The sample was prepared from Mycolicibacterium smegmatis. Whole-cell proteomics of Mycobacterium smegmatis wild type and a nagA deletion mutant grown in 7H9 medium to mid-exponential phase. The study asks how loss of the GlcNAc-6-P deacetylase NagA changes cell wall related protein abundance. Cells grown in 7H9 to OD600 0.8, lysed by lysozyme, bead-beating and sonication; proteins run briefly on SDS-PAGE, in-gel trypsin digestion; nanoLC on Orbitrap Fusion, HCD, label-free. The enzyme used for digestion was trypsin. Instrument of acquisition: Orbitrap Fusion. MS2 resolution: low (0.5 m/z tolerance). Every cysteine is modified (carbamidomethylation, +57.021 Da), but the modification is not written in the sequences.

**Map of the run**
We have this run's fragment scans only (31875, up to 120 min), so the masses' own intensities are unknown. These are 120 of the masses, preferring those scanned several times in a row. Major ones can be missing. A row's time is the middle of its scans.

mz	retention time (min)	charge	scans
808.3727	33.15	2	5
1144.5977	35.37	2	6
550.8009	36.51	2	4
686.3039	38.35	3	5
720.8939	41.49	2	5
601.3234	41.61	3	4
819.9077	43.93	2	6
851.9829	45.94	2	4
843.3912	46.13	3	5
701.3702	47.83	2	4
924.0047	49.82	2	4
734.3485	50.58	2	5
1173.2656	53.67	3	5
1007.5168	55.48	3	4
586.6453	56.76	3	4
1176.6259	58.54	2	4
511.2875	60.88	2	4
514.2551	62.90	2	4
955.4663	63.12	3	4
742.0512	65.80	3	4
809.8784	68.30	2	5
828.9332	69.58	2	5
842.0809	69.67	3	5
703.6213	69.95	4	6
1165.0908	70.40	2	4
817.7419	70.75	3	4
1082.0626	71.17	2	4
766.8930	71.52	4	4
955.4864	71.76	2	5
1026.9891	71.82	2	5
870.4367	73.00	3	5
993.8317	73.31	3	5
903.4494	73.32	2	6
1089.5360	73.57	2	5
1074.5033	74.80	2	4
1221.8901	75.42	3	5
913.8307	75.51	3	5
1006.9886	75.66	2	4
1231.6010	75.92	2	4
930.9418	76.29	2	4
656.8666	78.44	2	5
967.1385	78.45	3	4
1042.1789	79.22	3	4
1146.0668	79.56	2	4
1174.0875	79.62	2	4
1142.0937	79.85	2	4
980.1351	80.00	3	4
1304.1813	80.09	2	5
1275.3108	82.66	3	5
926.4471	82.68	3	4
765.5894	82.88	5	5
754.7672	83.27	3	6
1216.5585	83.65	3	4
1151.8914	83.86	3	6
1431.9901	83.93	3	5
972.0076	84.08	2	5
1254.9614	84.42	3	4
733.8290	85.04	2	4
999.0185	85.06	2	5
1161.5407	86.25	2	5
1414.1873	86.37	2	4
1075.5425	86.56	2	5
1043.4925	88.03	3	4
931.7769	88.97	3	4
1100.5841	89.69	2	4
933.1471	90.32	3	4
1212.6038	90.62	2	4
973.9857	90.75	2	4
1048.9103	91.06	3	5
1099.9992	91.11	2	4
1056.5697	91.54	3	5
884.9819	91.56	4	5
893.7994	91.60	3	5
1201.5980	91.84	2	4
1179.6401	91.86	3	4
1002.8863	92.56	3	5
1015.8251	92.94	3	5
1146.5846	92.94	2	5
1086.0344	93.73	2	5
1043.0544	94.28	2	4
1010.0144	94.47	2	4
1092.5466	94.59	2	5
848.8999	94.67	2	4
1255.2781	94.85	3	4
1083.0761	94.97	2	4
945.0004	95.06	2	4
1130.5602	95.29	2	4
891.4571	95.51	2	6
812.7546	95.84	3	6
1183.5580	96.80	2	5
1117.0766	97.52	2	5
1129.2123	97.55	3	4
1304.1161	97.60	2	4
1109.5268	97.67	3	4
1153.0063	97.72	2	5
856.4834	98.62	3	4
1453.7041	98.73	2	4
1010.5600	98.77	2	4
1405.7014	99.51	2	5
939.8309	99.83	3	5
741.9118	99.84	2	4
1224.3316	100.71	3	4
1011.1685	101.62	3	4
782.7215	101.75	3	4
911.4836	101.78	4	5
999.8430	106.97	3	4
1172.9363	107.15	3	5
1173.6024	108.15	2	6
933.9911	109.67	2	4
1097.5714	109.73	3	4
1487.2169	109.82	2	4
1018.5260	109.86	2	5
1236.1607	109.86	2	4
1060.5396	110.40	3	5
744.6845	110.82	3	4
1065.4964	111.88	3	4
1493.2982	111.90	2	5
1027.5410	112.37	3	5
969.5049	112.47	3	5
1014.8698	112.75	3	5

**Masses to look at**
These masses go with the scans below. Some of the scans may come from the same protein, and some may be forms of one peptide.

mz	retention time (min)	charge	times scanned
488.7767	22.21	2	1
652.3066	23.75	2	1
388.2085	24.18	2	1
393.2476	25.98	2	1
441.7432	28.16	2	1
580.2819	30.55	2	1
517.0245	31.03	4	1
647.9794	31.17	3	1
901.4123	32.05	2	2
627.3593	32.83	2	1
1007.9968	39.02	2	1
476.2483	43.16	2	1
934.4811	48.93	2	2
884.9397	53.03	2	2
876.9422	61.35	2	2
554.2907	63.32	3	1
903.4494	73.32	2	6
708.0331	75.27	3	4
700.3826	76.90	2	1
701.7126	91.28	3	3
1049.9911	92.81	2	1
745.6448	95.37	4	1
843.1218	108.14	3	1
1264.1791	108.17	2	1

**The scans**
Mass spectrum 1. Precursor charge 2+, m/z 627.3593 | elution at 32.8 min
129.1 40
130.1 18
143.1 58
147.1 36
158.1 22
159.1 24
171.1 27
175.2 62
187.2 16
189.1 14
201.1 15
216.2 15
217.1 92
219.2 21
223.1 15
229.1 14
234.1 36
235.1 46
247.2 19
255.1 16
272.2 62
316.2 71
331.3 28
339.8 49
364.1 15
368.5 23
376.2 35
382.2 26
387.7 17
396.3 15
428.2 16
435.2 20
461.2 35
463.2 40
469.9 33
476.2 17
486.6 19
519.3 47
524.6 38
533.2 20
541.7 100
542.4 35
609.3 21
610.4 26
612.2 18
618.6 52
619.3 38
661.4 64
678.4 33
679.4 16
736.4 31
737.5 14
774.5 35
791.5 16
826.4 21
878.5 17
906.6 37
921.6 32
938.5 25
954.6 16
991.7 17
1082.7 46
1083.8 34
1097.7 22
Best match: SEVFIHLRPR
Confidence: 99%
From: Allophanate hydrolase (atzF, A0QUF4)
Fragment annotation: 158.1: y1-NH3 | 175.2: y1 | 189.1: a2 | 217.1: b2 | 255.1: y2-NH3 | 272.2: y2 | 316.2: b3 | 339.8: y5^2 | 396.3: y6^2 | 428.2: y3 | 435.2: a4 | 463.2: b4 | 469.9: y7^2 | 519.3: y8^2 | 618.6: precursor-H2O^2 | 678.4: y5 | 679.4: y5+i | 791.5: y6 | 826.4: b7 | 938.5: y7 | 954.6: a8

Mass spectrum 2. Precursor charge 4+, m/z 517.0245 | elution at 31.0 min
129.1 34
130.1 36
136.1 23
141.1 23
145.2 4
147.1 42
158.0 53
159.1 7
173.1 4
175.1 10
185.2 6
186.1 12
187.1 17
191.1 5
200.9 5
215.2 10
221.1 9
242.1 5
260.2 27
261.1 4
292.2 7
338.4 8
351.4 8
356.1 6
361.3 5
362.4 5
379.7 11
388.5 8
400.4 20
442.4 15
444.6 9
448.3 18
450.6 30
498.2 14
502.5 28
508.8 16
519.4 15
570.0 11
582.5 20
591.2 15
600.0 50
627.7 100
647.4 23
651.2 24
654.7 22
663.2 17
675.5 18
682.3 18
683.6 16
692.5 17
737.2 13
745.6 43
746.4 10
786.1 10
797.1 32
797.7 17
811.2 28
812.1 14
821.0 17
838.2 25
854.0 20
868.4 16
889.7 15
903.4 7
Best match: NAPLTRPRPGHADYAGMLK
Confidence: 99%
From: Chorismate synthase (aroC, A0QWQ9)
Fragment annotation: 129.1: y1-H2O | 136.1: imm(Y) | 147.1: y1 | 158.0: a2 | 186.1: b2 | 242.1: y2-H2O | 260.2: y2 | 448.3: y4 | 502.5: b9^2 | 519.4: y5 | 627.7: y17^3 | 651.2: y18^3 | 682.3: y6 | 683.6: b13-H2O^2 | 692.5: b13^2 | 797.1: y7 | 838.2: b16^2 | 868.4: y8 | 903.4: b17^2

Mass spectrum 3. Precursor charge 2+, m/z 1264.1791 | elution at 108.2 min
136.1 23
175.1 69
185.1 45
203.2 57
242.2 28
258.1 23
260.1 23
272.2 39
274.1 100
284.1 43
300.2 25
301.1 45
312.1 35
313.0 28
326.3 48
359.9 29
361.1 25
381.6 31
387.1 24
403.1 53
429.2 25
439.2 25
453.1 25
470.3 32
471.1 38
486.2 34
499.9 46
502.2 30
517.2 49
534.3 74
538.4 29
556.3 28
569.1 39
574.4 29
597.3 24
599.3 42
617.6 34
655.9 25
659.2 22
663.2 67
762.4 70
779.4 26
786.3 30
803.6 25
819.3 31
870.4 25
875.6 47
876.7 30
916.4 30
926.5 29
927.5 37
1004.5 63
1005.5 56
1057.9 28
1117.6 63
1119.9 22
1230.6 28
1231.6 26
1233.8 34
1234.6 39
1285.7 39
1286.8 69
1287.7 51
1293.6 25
Best match: ALVAMLEGMVAGVPITSEEIGAQLK
Confidence: 90%
From: Chorismate synthase (aroC, A0QWQ9)
Fragment annotation: 185.1: b2 | 242.2: y2-H2O | 260.1: y2 | 284.1: b3 | 486.2: b5 | 599.3: b6 | 870.4: y8-NH3 | 916.4: b9 | 1285.7: y12

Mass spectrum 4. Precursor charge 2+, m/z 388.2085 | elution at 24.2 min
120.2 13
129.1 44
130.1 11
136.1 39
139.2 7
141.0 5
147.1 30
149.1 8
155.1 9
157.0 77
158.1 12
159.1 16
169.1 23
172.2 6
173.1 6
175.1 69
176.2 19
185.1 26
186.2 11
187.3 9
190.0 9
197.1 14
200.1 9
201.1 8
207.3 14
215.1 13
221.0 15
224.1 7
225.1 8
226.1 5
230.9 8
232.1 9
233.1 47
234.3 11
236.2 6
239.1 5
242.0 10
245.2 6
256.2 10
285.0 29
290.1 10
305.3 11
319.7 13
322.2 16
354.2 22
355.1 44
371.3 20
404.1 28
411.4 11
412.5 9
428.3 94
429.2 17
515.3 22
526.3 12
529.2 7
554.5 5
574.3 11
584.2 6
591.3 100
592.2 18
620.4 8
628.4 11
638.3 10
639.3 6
Best match: SPYGPVR
Confidence: 95%
From: Allophanate hydrolase (atzF, A0QUF4)
Fragment annotation: 136.1: imm(Y) | 157.0: a2 or y1-H2O | 175.1: y1 | 185.1: b2 | 256.2: y2-H2O | 354.2: y3-NH3 | 371.3: y3 | 428.3: y4 | 429.2: y4+i | 574.3: y5-NH3 | 591.3: y5 | 592.2: y5+i

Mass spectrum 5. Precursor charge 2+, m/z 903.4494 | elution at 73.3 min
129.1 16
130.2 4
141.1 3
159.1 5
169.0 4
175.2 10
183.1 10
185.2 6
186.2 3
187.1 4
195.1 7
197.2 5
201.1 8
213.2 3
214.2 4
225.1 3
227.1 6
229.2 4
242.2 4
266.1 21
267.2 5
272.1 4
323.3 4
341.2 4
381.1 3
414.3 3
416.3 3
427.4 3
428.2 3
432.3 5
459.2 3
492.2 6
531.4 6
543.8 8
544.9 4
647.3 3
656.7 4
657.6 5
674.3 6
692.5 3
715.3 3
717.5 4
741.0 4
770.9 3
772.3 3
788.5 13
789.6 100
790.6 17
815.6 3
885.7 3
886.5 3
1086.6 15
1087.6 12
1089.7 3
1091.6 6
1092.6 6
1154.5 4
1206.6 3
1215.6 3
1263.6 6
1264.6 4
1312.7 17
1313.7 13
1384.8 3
Best match: DLPPAPEPLSDAEVAER
Confidence: 98%
From: ATP/GTP-binding integral membrane protein (MSMEG_2788, A0QW31)
Fragment annotation: 175.2: y1 | 201.1: a2 | 229.2: b2 | 543.8: y10^2 | 674.3: y6 | 741.0: y14^2 | 772.3: y7-NH3 | 789.6: y15^2 | 1086.6: y10 | 1087.6: y10+i | 1215.6: y11 | 1312.7: y12 | 1313.7: y12+i

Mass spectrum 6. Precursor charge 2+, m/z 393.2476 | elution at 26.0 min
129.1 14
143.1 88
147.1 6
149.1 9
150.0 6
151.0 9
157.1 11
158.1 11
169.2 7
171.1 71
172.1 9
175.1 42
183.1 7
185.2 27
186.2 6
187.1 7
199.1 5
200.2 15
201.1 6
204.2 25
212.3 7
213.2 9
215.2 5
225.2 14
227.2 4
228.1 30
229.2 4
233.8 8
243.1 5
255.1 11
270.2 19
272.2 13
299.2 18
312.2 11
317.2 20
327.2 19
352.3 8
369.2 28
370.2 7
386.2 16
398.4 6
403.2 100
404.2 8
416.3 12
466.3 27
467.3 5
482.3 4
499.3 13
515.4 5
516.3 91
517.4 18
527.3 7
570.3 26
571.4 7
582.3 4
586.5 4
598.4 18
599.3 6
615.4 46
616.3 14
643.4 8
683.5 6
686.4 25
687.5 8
Best match: AAGAVVIGK
Confidence: 90%
From: Allophanate hydrolase (atzF, A0QUF4)
Fragment annotation: 129.1: y1-H2O | 143.1: b2 | 147.1: y1 | 187.1: y2-NH3 | 200.2: b3 | 204.2: y2 | 299.2: y3-H2O | 317.2: y3 | 352.3: b5-H2O | 416.3: y4 | 515.4: y5 | 582.3: b7 | 586.5: y6 | 643.4: y7

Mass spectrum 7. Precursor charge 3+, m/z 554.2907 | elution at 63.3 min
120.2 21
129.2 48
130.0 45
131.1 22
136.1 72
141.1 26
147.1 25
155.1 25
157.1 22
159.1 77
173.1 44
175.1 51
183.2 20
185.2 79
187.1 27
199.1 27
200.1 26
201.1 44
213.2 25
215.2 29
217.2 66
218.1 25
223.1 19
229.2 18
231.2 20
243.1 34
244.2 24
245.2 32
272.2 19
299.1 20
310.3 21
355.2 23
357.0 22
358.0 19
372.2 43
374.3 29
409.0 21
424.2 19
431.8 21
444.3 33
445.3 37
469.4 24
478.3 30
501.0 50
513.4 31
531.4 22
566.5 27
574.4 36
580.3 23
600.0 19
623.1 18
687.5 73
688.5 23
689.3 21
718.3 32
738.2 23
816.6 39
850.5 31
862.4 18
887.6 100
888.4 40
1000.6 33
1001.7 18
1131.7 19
Best match: ASEELMIAEIEAAKR
Confidence: 99%
From: Chorismate synthase (aroC, A0QWQ9)
Fragment annotation: 141.1: b2-H2O | 157.1: y1-H2O | 159.1: b2 | 175.1: y1 | 374.3: y3 | 409.0: y7^2 | 444.3: y8^2 | 445.3: y4 | 501.0: y9^2 | 566.5: y10^2 | 574.4: y5 | 600.0: b11-H2O^2 | 623.1: y11^2 | 687.5: y6 | 688.5: y6+i | 816.6: y7 | 887.6: y8 | 888.4: y8+i | 1000.6: y9 | 1001.7: y9+i | 1131.7: y10

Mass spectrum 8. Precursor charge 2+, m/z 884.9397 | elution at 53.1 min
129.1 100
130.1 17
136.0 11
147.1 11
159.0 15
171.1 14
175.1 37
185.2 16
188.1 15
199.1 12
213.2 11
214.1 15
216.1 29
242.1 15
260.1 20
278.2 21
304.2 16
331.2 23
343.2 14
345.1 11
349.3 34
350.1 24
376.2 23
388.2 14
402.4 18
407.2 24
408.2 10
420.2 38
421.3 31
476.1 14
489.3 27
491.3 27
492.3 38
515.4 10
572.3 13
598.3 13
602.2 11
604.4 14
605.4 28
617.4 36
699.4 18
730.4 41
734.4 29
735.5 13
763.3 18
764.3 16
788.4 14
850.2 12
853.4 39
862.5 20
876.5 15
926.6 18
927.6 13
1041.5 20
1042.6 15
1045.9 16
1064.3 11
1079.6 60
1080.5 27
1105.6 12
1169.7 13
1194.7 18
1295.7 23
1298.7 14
Best match: MKFEQDQVTM[Oxidation]LAGVR
Confidence: 90%
From: Chorismate synthase (aroC, A0QWQ9)
Fragment annotation: 175.1: y1 | 242.1: b2-H2O | 260.1: b2 | 331.2: y3 | 407.2: b3 | 515.4: y5 | 617.4: y11^2 | 763.3: y7 | 862.5: y8 | 1105.6: y10

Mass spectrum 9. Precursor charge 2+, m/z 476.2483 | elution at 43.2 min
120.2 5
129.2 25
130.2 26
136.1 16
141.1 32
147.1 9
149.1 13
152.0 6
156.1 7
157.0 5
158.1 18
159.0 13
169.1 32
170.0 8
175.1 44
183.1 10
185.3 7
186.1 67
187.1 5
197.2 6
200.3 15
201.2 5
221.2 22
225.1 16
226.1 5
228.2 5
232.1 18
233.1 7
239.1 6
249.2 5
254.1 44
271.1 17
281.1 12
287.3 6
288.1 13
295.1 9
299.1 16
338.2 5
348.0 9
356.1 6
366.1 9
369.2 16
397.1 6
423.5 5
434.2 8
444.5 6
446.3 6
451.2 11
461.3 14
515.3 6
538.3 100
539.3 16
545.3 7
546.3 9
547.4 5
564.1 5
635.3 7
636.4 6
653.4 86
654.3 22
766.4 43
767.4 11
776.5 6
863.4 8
Best match: ANIDSYLR
Confidence: 99%
From: Chorismate synthase (aroC, A0QWQ9)
Fragment annotation: 136.1: imm(Y) | 158.1: a2 or y1-NH3 | 169.1: b2-NH3 | 175.1: y1 | 186.1: b2 | 271.1: a3 or y2-NH3 | 281.1: b3-H2O | 288.1: y2 | 299.1: b3 | 397.1: b4-NH3 | 434.2: y3-NH3 | 451.2: y3 | 538.3: y4 | 539.3: y4+i | 635.3: y5-H2O | 653.4: y5 | 654.3: y5+i | 766.4: y6 | 767.4: y6+i | 863.4: y7-NH3

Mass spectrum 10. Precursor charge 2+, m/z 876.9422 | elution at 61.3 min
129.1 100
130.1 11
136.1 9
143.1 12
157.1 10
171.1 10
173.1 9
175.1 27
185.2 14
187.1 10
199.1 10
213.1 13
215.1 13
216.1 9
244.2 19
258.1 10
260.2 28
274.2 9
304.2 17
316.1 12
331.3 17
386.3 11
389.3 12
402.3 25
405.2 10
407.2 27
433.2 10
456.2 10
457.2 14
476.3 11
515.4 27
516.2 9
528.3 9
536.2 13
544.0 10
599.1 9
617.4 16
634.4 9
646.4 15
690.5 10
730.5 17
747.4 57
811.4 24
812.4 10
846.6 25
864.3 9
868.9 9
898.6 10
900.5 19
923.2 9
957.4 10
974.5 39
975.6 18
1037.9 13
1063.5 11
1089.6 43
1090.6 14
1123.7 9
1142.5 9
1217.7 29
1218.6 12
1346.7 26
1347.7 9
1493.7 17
Against scan 8, the neutral mass is about 16.00 Da lighter. Recurring here: scan 8's b2, b3, y1, y3 and y5. Moved by the same mass: that scan's y7 to 747.4, y8 to 846.6, y10 to 1089.6.
Best match: MKFEQDQVTMLAGVR
Confidence: 99%
From: Chorismate synthase (aroC, A0QWQ9)
Fragment annotation: 157.1: y1-H2O | 175.1: y1 | 260.2: b2 | 274.2: y2 | 331.3: y3 | 389.3: b3-H2O | 402.3: y4 | 407.2: b3 | 515.4: y5 | 516.2: y5+i | 536.2: b4 | 646.4: y6 | 747.4: y7 | 811.4: y14^2 | 846.6: y8 | 974.5: y9 | 975.6: y9+i | 1089.6: y10 | 1090.6: y10+i | 1217.7: y11 | 1218.6: y11+i | 1346.7: y12 | 1347.7: y12+i | 1493.7: y13

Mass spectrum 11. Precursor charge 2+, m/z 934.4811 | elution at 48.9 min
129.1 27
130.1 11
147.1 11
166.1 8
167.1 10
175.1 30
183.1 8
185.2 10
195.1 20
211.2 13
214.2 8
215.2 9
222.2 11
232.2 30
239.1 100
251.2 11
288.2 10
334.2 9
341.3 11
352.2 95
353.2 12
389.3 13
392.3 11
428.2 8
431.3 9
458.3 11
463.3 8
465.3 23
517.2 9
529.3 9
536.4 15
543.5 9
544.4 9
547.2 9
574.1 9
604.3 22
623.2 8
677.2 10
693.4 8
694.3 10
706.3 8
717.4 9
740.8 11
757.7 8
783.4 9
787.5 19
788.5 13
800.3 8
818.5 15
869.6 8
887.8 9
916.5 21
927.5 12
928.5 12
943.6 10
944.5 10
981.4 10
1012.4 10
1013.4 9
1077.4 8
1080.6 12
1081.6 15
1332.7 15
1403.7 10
Best match: THLLASTYYTLSQGNAK
Confidence: 99%
From: ATP/GTP-binding integral membrane protein (MSMEG_2788, A0QW31)
Fragment annotation: 129.1: y1-H2O | 147.1: y1 | 211.2: a2 | 239.1: b2 | 334.2: b3-H2O | 352.2: b3 | 353.2: b3+i | 389.3: y4 | 465.3: b4 | 517.2: y5 | 536.4: b5 | 604.3: y6 | 706.3: b7-H2O | 717.4: y7 | 800.3: y8-H2O | 818.5: y8 | 869.6: b8-H2O | 981.4: y9 | 1332.7: y12 | 1403.7: y13

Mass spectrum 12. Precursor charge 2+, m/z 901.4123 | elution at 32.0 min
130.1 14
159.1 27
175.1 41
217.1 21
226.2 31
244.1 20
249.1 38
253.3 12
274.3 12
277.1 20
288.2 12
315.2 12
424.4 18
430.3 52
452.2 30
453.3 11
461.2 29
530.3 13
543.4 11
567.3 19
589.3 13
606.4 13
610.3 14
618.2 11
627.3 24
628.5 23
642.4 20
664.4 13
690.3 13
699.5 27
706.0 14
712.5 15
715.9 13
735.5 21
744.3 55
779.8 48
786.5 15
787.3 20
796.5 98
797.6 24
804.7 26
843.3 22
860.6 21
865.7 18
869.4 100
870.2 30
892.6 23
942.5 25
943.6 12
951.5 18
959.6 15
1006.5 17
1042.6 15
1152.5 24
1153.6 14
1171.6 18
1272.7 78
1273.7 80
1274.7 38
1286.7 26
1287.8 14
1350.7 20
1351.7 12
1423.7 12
Best match: GSVAHDEM[Oxidation]YPGPDGVVR
Confidence: 99%
From: Chorismate synthase (aroC, A0QWQ9)
Fragment annotation: 175.1: y1 | 226.2: b3-H2O | 244.1: b3 | 274.3: y2 | 315.2: b4 | 430.3: y4 | 452.2: b5 | 453.3: b5+i | 567.3: b6 | 642.4: y6 | 699.5: y7 | 744.3: y13^2 | 779.8: y14^2 | 796.5: y8 | 797.6: y8+i | 843.3: b8 | 892.6: precursor-H2O^2 | 959.6: y9 | 1006.5: b9 | 1350.7: y12 | 1351.7: y12+i

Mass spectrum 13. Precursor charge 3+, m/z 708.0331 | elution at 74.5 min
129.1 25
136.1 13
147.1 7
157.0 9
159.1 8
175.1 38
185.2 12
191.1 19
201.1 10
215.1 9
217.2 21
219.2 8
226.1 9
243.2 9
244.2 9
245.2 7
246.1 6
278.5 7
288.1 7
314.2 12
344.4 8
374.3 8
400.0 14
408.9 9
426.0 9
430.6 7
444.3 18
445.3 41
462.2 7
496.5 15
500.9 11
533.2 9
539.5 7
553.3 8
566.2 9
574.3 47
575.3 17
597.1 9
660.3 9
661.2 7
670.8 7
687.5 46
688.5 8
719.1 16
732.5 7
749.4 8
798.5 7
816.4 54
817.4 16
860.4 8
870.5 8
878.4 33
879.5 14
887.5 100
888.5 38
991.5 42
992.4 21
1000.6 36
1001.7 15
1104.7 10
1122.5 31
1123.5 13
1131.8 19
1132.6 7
Against scan 7, this peptide measures about 461.23 Da heavier. Shared peaks include scan 7's y5, y6, y7, y7^2, y8, y9, y9^2 and y10.
Best match: AFDKASEELMIAEIEAAKR
Confidence: 99%
From: Chorismate synthase (aroC, A0QWQ9)
Fragment annotation: 175.1: y1 | 191.1: a2 | 201.1: b2-H2O | 219.2: b2 | 344.4: y6^2 | 374.3: y3 | 408.9: y7^2 | 444.3: y8^2 or b4-H2O | 445.3: y4 | 462.2: b4 | 496.5: b9^2 | 500.9: y9^2 | 533.2: b5 | 574.3: y5 | 575.3: y5+i | 597.1: y16^3 | 687.5: y6 | 688.5: y6+i | 732.5: b7-NH3 | 749.4: b7 | 798.5: y7-H2O | 816.4: y7 | 817.4: y7+i | 860.4: b8-H2O | 870.5: y8-NH3 | 878.4: b8 | 879.5: b8+i | 887.5: y8 | 888.5: y8+i | 991.5: b9 | 992.4: b9+i | 1000.6: y9 | 1001.7: y9+i | 1122.5: b10 | 1123.5: b10+i | 1131.8: y10 | 1132.6: y10+i

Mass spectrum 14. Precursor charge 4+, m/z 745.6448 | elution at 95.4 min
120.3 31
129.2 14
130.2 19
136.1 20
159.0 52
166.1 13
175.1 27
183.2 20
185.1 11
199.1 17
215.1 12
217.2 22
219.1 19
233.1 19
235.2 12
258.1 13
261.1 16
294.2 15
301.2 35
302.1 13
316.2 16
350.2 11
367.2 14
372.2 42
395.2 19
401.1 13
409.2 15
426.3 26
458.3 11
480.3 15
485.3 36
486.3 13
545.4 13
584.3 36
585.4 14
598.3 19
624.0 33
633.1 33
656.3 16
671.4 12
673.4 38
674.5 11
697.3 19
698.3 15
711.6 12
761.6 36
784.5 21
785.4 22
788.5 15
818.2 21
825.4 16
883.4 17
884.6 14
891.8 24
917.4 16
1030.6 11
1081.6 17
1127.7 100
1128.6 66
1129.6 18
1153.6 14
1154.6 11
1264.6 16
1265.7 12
Best match: YHALIEGVSEVFITGVHPIEDQSVALR
Confidence: 99%
From: ATP/GTP-binding integral membrane protein (MSMEG_2788, A0QW31)
Fragment annotation: 120.3: imm(F) | 136.1: imm(Y) | 175.1: y1 | 301.2: b2 | 372.2: b3 | 458.3: y4 | 485.3: b4 | 486.3: b4+i | 545.4: y5 | 598.3: b5 | 633.1: y11^2 | 673.4: y6 | 674.5: y6+i | 761.6: y14^2 | 784.5: b7 | 788.5: y7 | 818.2: y15^2 | 891.8: y16^2 | 917.4: y8 | 1030.6: y9 | 1081.6: b10-H2O | 1127.7: y10 | 1128.6: y10+i | 1264.6: y11 | 1265.7: y11+i

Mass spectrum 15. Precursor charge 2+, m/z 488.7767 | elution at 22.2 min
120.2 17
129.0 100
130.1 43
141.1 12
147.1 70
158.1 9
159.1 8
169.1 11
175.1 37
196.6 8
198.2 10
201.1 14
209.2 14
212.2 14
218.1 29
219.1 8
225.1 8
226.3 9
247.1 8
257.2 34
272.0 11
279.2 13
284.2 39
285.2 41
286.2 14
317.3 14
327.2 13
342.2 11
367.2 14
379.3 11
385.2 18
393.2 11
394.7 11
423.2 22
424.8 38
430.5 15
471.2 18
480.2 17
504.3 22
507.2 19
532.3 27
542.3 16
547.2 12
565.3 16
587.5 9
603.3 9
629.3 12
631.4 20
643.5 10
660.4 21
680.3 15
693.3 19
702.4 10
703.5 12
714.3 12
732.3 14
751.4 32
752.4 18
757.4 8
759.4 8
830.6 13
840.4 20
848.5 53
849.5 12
Best match: KPADTFVAK
Confidence: 99%
From: Trehalose import ATP-binding protein SugC (MSMEG_3269, A0QXE2)
Fragment annotation: 120.2: imm(F) | 129.0: y1-H2O | 147.1: y1 | 198.2: a2 | 201.1: y2-NH3 | 209.2: b2-NH3 | 218.1: y2 | 226.3: b2 | 257.2: b5^2 | 279.2: b3-H2O | 317.3: y3 | 424.8: y8^2 | 565.3: y5 | 660.4: b6 | 680.3: y6 | 751.4: y7 | 752.4: y7+i | 759.4: b7 | 848.5: y8 | 849.5: y8+i

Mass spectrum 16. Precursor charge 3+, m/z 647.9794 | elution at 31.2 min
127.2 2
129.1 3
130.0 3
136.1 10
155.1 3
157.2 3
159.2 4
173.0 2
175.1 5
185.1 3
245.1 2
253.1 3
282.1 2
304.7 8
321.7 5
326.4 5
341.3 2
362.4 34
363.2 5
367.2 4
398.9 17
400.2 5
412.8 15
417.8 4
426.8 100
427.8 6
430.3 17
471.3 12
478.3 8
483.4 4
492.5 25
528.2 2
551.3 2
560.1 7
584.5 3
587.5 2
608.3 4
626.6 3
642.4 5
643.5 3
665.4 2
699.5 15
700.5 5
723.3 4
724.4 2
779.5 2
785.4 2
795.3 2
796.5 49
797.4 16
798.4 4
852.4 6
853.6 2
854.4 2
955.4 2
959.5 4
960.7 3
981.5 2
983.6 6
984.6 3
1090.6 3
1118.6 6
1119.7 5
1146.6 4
Compared with scan 12, the neutral mass is about 140.11 Da heavier. Shared peaks include that scan's y1, y4, y6, y8 and y9. Shifted by that mass: that scan's b9 to 1146.6 (b10 here).
Best match: RGSVAHDEMYPGPDGVVR
Confidence: 99%
From: Chorismate synthase (aroC, A0QWQ9)
Fragment annotation: 129.1: a1 | 136.1: imm(Y) | 157.2: y1-H2O | 175.1: y1 | 304.7: b6^2 | 321.7: y6^2 | 362.4: b7^2 | 398.9: y8^2 | 400.2: b4 | 426.8: b8^2 | 430.3: y4 | 471.3: b5 | 492.5: b9^2 | 608.3: b6 | 642.4: y6 | 699.5: y7 or b13^2 | 723.3: b7 | 724.4: b7+i | 785.4: b15^2 | 796.5: y8 | 797.4: y8+i | 852.4: b8 | 853.6: b8+i | 959.5: y9 | 960.7: y9+i | 1090.6: y10 | 1146.6: b10

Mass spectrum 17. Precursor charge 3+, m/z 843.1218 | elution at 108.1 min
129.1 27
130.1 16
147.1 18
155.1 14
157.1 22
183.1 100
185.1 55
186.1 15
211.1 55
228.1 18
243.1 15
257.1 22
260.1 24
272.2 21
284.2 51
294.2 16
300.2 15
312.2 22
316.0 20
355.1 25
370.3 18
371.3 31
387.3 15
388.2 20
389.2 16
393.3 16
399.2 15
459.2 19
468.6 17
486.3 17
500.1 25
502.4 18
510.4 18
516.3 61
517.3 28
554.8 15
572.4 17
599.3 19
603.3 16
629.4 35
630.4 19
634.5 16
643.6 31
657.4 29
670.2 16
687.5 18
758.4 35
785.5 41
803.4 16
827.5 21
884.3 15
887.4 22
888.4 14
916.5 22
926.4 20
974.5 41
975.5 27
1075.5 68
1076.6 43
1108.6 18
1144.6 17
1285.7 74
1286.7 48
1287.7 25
The same neutral mass as scan 3, in a different charge state and at about the same time. The peaks in common include scan 3's b2, b3, b5, b6, b9, y2 and y12.
Best match: ALVAMLEGMVAGVPITSEEIGAQLK
Confidence: 99%
From: Chorismate synthase (aroC, A0QWQ9)
Fragment annotation: 129.1: y1-H2O | 147.1: y1 | 157.1: a2 | 185.1: b2 | 243.1: y2-NH3 | 260.1: y2 | 284.2: b3 | 355.1: b4 | 370.3: y3-H2O | 388.2: y3 | 459.2: y4 | 486.3: b5 | 516.3: y5 | 517.3: y5+i | 572.4: b12^2 | 599.3: b6 | 629.4: y6 | 630.4: y6+i | 634.5: y12-H2O^2 | 643.6: y12^2 | 758.4: y7 | 785.5: b8 | 887.4: y8 | 888.4: y8+i | 916.5: b9 | 974.5: y9 | 975.5: y9+i | 1075.5: y10 | 1076.6: y10+i | 1285.7: y12 | 1286.7: y12+i

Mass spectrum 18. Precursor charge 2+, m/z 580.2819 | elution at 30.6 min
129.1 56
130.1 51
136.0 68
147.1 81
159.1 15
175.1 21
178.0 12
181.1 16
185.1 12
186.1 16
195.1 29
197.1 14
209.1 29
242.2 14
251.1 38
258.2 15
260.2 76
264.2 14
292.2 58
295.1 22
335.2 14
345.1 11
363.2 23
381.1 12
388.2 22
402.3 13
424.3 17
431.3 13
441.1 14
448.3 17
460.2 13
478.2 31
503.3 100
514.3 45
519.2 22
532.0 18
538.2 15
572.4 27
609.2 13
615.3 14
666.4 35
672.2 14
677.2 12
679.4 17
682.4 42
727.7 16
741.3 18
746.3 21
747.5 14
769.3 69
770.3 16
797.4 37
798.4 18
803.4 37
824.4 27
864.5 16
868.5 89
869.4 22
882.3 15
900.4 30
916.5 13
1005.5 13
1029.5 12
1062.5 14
Relative to scan 2, this peptide measures about 905.52 Da lighter. The peaks in common include scan 2's y1, y2, y4, y5, y6, y7 and y8.
Best match: PGHADYAGMLK
Confidence: 99%
From: Chorismate synthase (aroC, A0QWQ9)
Fragment annotation: 129.1: y1-H2O | 136.0: imm(Y) | 147.1: y1 | 242.2: y2-H2O | 260.2: y2 | 264.2: a3 | 292.2: b3 | 335.2: a4 | 345.1: b4-H2O | 363.2: b4 | 448.3: y4 | 460.2: b5-H2O | 478.2: b5 | 503.3: y9^2 | 519.2: y5 | 532.0: y10^2 | 682.4: y6 | 769.3: b8 | 770.3: b8+i | 797.4: y7 | 798.4: y7+i | 868.5: y8 | 869.4: y8+i | 882.3: b9-H2O | 900.4: b9 | 1005.5: y9 | 1062.5: y10

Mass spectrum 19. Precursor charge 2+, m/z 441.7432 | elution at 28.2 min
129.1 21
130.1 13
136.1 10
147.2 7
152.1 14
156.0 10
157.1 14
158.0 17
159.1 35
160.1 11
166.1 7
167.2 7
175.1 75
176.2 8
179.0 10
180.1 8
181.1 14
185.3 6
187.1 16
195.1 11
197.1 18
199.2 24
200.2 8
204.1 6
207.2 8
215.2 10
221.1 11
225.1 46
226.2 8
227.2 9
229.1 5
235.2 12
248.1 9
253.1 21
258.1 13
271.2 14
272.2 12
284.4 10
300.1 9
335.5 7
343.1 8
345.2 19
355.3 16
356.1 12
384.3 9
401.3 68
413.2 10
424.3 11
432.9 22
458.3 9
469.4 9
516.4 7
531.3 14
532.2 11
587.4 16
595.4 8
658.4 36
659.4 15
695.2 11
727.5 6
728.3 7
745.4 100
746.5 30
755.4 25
Best match: HSAADLLR
Confidence: 99%
From: Allophanate hydrolase (atzF, A0QUF4)
Fragment annotation: 175.1: y1 | 197.1: a2 | 225.1: b2 | 271.2: y2-NH3 | 384.3: y3-NH3 | 401.3: y3 | 432.9: precursor-H2O^2 | 516.4: y4 | 587.4: y5 | 595.4: b6 | 658.4: y6 | 659.4: y6+i | 727.5: y7-H2O | 745.4: y7 | 746.5: y7+i

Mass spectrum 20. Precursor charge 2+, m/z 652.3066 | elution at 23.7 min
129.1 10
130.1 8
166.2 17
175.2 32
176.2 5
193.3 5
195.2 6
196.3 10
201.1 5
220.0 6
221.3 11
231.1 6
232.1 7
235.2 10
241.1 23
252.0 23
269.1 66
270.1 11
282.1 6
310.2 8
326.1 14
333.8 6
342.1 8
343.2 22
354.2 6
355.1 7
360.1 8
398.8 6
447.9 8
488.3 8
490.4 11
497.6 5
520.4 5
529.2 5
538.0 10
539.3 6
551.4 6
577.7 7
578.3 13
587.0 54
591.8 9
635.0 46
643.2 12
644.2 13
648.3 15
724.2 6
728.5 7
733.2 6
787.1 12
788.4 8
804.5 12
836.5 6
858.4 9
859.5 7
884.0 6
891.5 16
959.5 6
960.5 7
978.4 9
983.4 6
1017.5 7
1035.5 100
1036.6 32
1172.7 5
Best match: MHGSSGVASLSDR
Confidence: 99%
From: ATP/GTP-binding integral membrane protein (MSMEG_2788, A0QW31)
Fragment annotation: 175.2: y1 | 241.1: a2 | 269.1: b2 | 326.1: b3 | 360.1: y3-NH3 | 490.4: y4 | 529.2: a6 | 539.3: b6-H2O | 587.0: y12^2 | 643.2: precursor-H2O^2 | 648.3: y6 | 804.5: y8 | 891.5: y9 | 960.5: y10-H2O | 978.4: y10 | 1017.5: y11-H2O | 1035.5: y11 | 1036.6: y11+i | 1172.7: y12

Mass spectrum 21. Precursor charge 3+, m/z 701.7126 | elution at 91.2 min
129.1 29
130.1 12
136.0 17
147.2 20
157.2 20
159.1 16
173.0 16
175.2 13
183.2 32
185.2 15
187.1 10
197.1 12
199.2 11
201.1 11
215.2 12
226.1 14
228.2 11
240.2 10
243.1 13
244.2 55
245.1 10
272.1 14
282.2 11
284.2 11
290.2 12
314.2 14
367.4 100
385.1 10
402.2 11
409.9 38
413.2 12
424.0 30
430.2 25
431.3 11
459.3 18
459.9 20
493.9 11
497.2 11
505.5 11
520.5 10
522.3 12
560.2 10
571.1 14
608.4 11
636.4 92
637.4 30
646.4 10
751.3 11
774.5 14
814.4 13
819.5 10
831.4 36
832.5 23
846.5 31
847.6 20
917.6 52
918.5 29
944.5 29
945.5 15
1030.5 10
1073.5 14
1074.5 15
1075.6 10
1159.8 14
Best match: HGLTLGGPIAIEIGNTEWPK
Confidence: 99%
From: Chorismate synthase (aroC, A0QWQ9)
Fragment annotation: 147.2: y1 | 159.1: imm(W) | 244.2: y2 | 290.2: b3-H2O or b6^2 | 367.4: b8^2 | 413.2: y3-NH3 | 424.0: b9^2 | 430.2: y3 | 459.3: b10^2 | 522.3: b5 | 608.4: a7 | 636.4: b7 | 637.4: b7+i | 774.5: y6 | 831.4: y7 | 832.5: y7+i | 846.5: b9 | 847.6: b9+i | 917.6: b10 | 918.5: b10+i | 944.5: y8 | 945.5: y8+i | 1073.5: y9 | 1159.8: b12

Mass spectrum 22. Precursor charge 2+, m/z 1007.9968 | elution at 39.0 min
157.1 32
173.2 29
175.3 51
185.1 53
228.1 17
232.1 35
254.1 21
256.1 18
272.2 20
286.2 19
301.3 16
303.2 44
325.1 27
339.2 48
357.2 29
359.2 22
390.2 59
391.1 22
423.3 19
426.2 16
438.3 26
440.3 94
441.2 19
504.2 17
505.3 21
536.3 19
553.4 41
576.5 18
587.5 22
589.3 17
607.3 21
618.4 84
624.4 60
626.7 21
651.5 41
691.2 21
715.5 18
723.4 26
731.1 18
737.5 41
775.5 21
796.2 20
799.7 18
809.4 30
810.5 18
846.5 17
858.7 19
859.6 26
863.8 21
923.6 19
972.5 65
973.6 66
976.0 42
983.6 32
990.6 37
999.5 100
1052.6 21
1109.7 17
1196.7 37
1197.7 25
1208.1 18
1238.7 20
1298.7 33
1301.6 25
Best match: ALATVDM[Oxidation]TSGEEAVAIHQR
Confidence: 99%
From: Chorismate synthase (aroC, A0QWQ9)
Fragment annotation: 157.1: a2 or y1-H2O | 175.3: y1 | 185.1: b2 | 228.1: a3 | 256.1: b3 | 286.2: y2-NH3 | 303.2: y2 | 339.2: b4-H2O | 357.2: b4 | 423.3: y3-NH3 | 438.3: b5-H2O | 440.3: y3 | 441.2: y3+i | 536.3: y4-NH3 | 553.4: y4 | 607.3: y5-NH3 | 624.4: y5 | 723.4: y6 | 923.6: y8 | 972.5: y18^2 | 1052.6: y9 | 1109.7: y10 | 1196.7: y11 | 1197.7: y11+i

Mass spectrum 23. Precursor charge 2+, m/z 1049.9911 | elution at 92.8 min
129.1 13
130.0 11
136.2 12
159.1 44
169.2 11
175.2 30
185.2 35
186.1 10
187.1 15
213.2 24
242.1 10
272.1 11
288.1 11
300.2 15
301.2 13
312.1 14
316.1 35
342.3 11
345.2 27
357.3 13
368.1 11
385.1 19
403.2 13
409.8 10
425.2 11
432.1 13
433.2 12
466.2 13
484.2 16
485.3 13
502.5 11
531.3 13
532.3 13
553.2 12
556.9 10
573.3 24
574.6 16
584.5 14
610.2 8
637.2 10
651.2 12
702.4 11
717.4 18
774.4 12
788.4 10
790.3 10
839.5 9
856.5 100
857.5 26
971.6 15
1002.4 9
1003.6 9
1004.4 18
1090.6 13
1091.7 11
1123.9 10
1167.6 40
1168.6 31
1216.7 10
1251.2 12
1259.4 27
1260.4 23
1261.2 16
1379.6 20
Best match: WESVMSPDPVDPADLDVAR
Confidence: 99%
From: Chorismate synthase (aroC, A0QWQ9)
Fragment annotation: 175.2: y1 | 288.1: a2 | 316.1: b2 | 345.2: y3 | 385.1: b3-H2O | 403.2: b3 | 484.2: b4-H2O | 573.3: y5 | 584.5: y11^2 | 856.5: y8 | 857.5: y8+i | 971.6: y9 | 1167.6: y11 | 1168.6: y11+i | 1379.6: y13

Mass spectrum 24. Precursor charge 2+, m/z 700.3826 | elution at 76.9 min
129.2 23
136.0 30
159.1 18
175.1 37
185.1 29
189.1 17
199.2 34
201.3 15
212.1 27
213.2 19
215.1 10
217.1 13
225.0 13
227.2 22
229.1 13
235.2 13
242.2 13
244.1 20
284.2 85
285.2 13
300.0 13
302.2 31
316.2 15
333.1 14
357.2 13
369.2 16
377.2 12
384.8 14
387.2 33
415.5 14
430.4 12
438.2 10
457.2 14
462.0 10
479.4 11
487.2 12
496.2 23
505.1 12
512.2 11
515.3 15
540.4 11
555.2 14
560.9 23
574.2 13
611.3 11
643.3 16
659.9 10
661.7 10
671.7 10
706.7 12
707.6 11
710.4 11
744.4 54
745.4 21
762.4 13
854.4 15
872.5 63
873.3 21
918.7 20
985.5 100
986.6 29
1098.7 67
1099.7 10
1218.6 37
Best match: STIILQTFYTGR
Confidence: 99%
From: Leucine-responsive regulatory protein (MSMEG_1763, A0QT97)
Fragment annotation: 136.0: imm(Y) | 175.1: y1 | 189.1: b2 | 215.1: y2-NH3 | 284.2: b3-H2O | 302.2: b3 | 333.1: y3 | 387.2: a4 | 496.2: y4 | 643.3: y5 | 744.4: y6 | 745.4: y6+i | 854.4: y7-H2O | 872.5: y7 | 873.3: y7+i | 985.5: y8 | 986.6: y8+i | 1098.7: y9 | 1099.7: y9+i

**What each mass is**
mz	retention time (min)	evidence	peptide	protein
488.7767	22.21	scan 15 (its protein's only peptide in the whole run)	KPADTFVAK	Trehalose import ATP-binding protein SugC (A0QXE2) (rests on one peptide)
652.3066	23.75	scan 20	MHGSSGVASLSDR	ATP/GTP-binding integral membrane protein (A0QW31)
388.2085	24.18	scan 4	SPYGPVR	atzF
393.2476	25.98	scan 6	AAGAVVIGK	atzF
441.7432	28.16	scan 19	HSAADLLR	atzF
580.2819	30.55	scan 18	PGHADYAGMLK	aroC
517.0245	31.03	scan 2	NAPLTRPRPGHADYAGMLK	aroC
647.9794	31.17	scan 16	RGSVAHDEMYPGPDGVVR	aroC
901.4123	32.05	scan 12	GSVAHDEM[Oxidation]YPGPDGVVR	aroC
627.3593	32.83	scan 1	SEVFIHLRPR	atzF
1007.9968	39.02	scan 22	ALATVDM[Oxidation]TSGEEAVAIHQR	aroC
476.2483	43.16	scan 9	ANIDSYLR	aroC
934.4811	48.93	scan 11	THLLASTYYTLSQGNAK	ATP/GTP-binding integral membrane protein (A0QW31)
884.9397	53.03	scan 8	MKFEQDQVTM[Oxidation]LAGVR	aroC
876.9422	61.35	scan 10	MKFEQDQVTMLAGVR	aroC
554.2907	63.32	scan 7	ASEELMIAEIEAAKR	aroC
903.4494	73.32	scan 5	DLPPAPEPLSDAEVAER	ATP/GTP-binding integral membrane protein (A0QW31)
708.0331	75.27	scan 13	AFDKASEELMIAEIEAAKR	aroC
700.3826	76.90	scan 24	STIILQTFYTGR	Leucine-responsive regulatory protein (A0QT97)
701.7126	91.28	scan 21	HGLTLGGPIAIEIGNTEWPK	aroC
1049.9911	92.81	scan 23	WESVMSPDPVDPADLDVAR	aroC
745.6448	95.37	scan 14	YHALIEGVSEVFITGVHPIEDQSVALR	ATP/GTP-binding integral membrane protein (A0QW31)
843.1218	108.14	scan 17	ALVAMLEGMVAGVPITSEEIGAQLK	aroC
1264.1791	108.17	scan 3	ALVAMLEGMVAGVPITSEEIGAQLK	aroC

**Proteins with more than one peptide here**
- Scans 1, 4, 6 and 19: 4 peptides of Allophanate hydrolase (atzF, A0QUF4). These scans cover residues 18-27, 83-91, 106-112 and 309-316 of its 556 residues.
- Scans 2, 3, 7, 8, 9, 10, 12, 13, 16, 17, 18, 21, 22 and 23: 12 peptides of Chorismate synthase (aroC, A0QWQ9). These scans cover residues 14-38, 50-122, 195-213, 272-289, 322-340 and 379-386 of its 399 residues.
- Scans 5, 11, 14 and 20: 4 peptides of ATP/GTP-binding integral membrane protein (MSMEG_2788, A0QW31). These scans cover residues 1-13, 96-112, 219-235 and 262-288 of its 345 residues.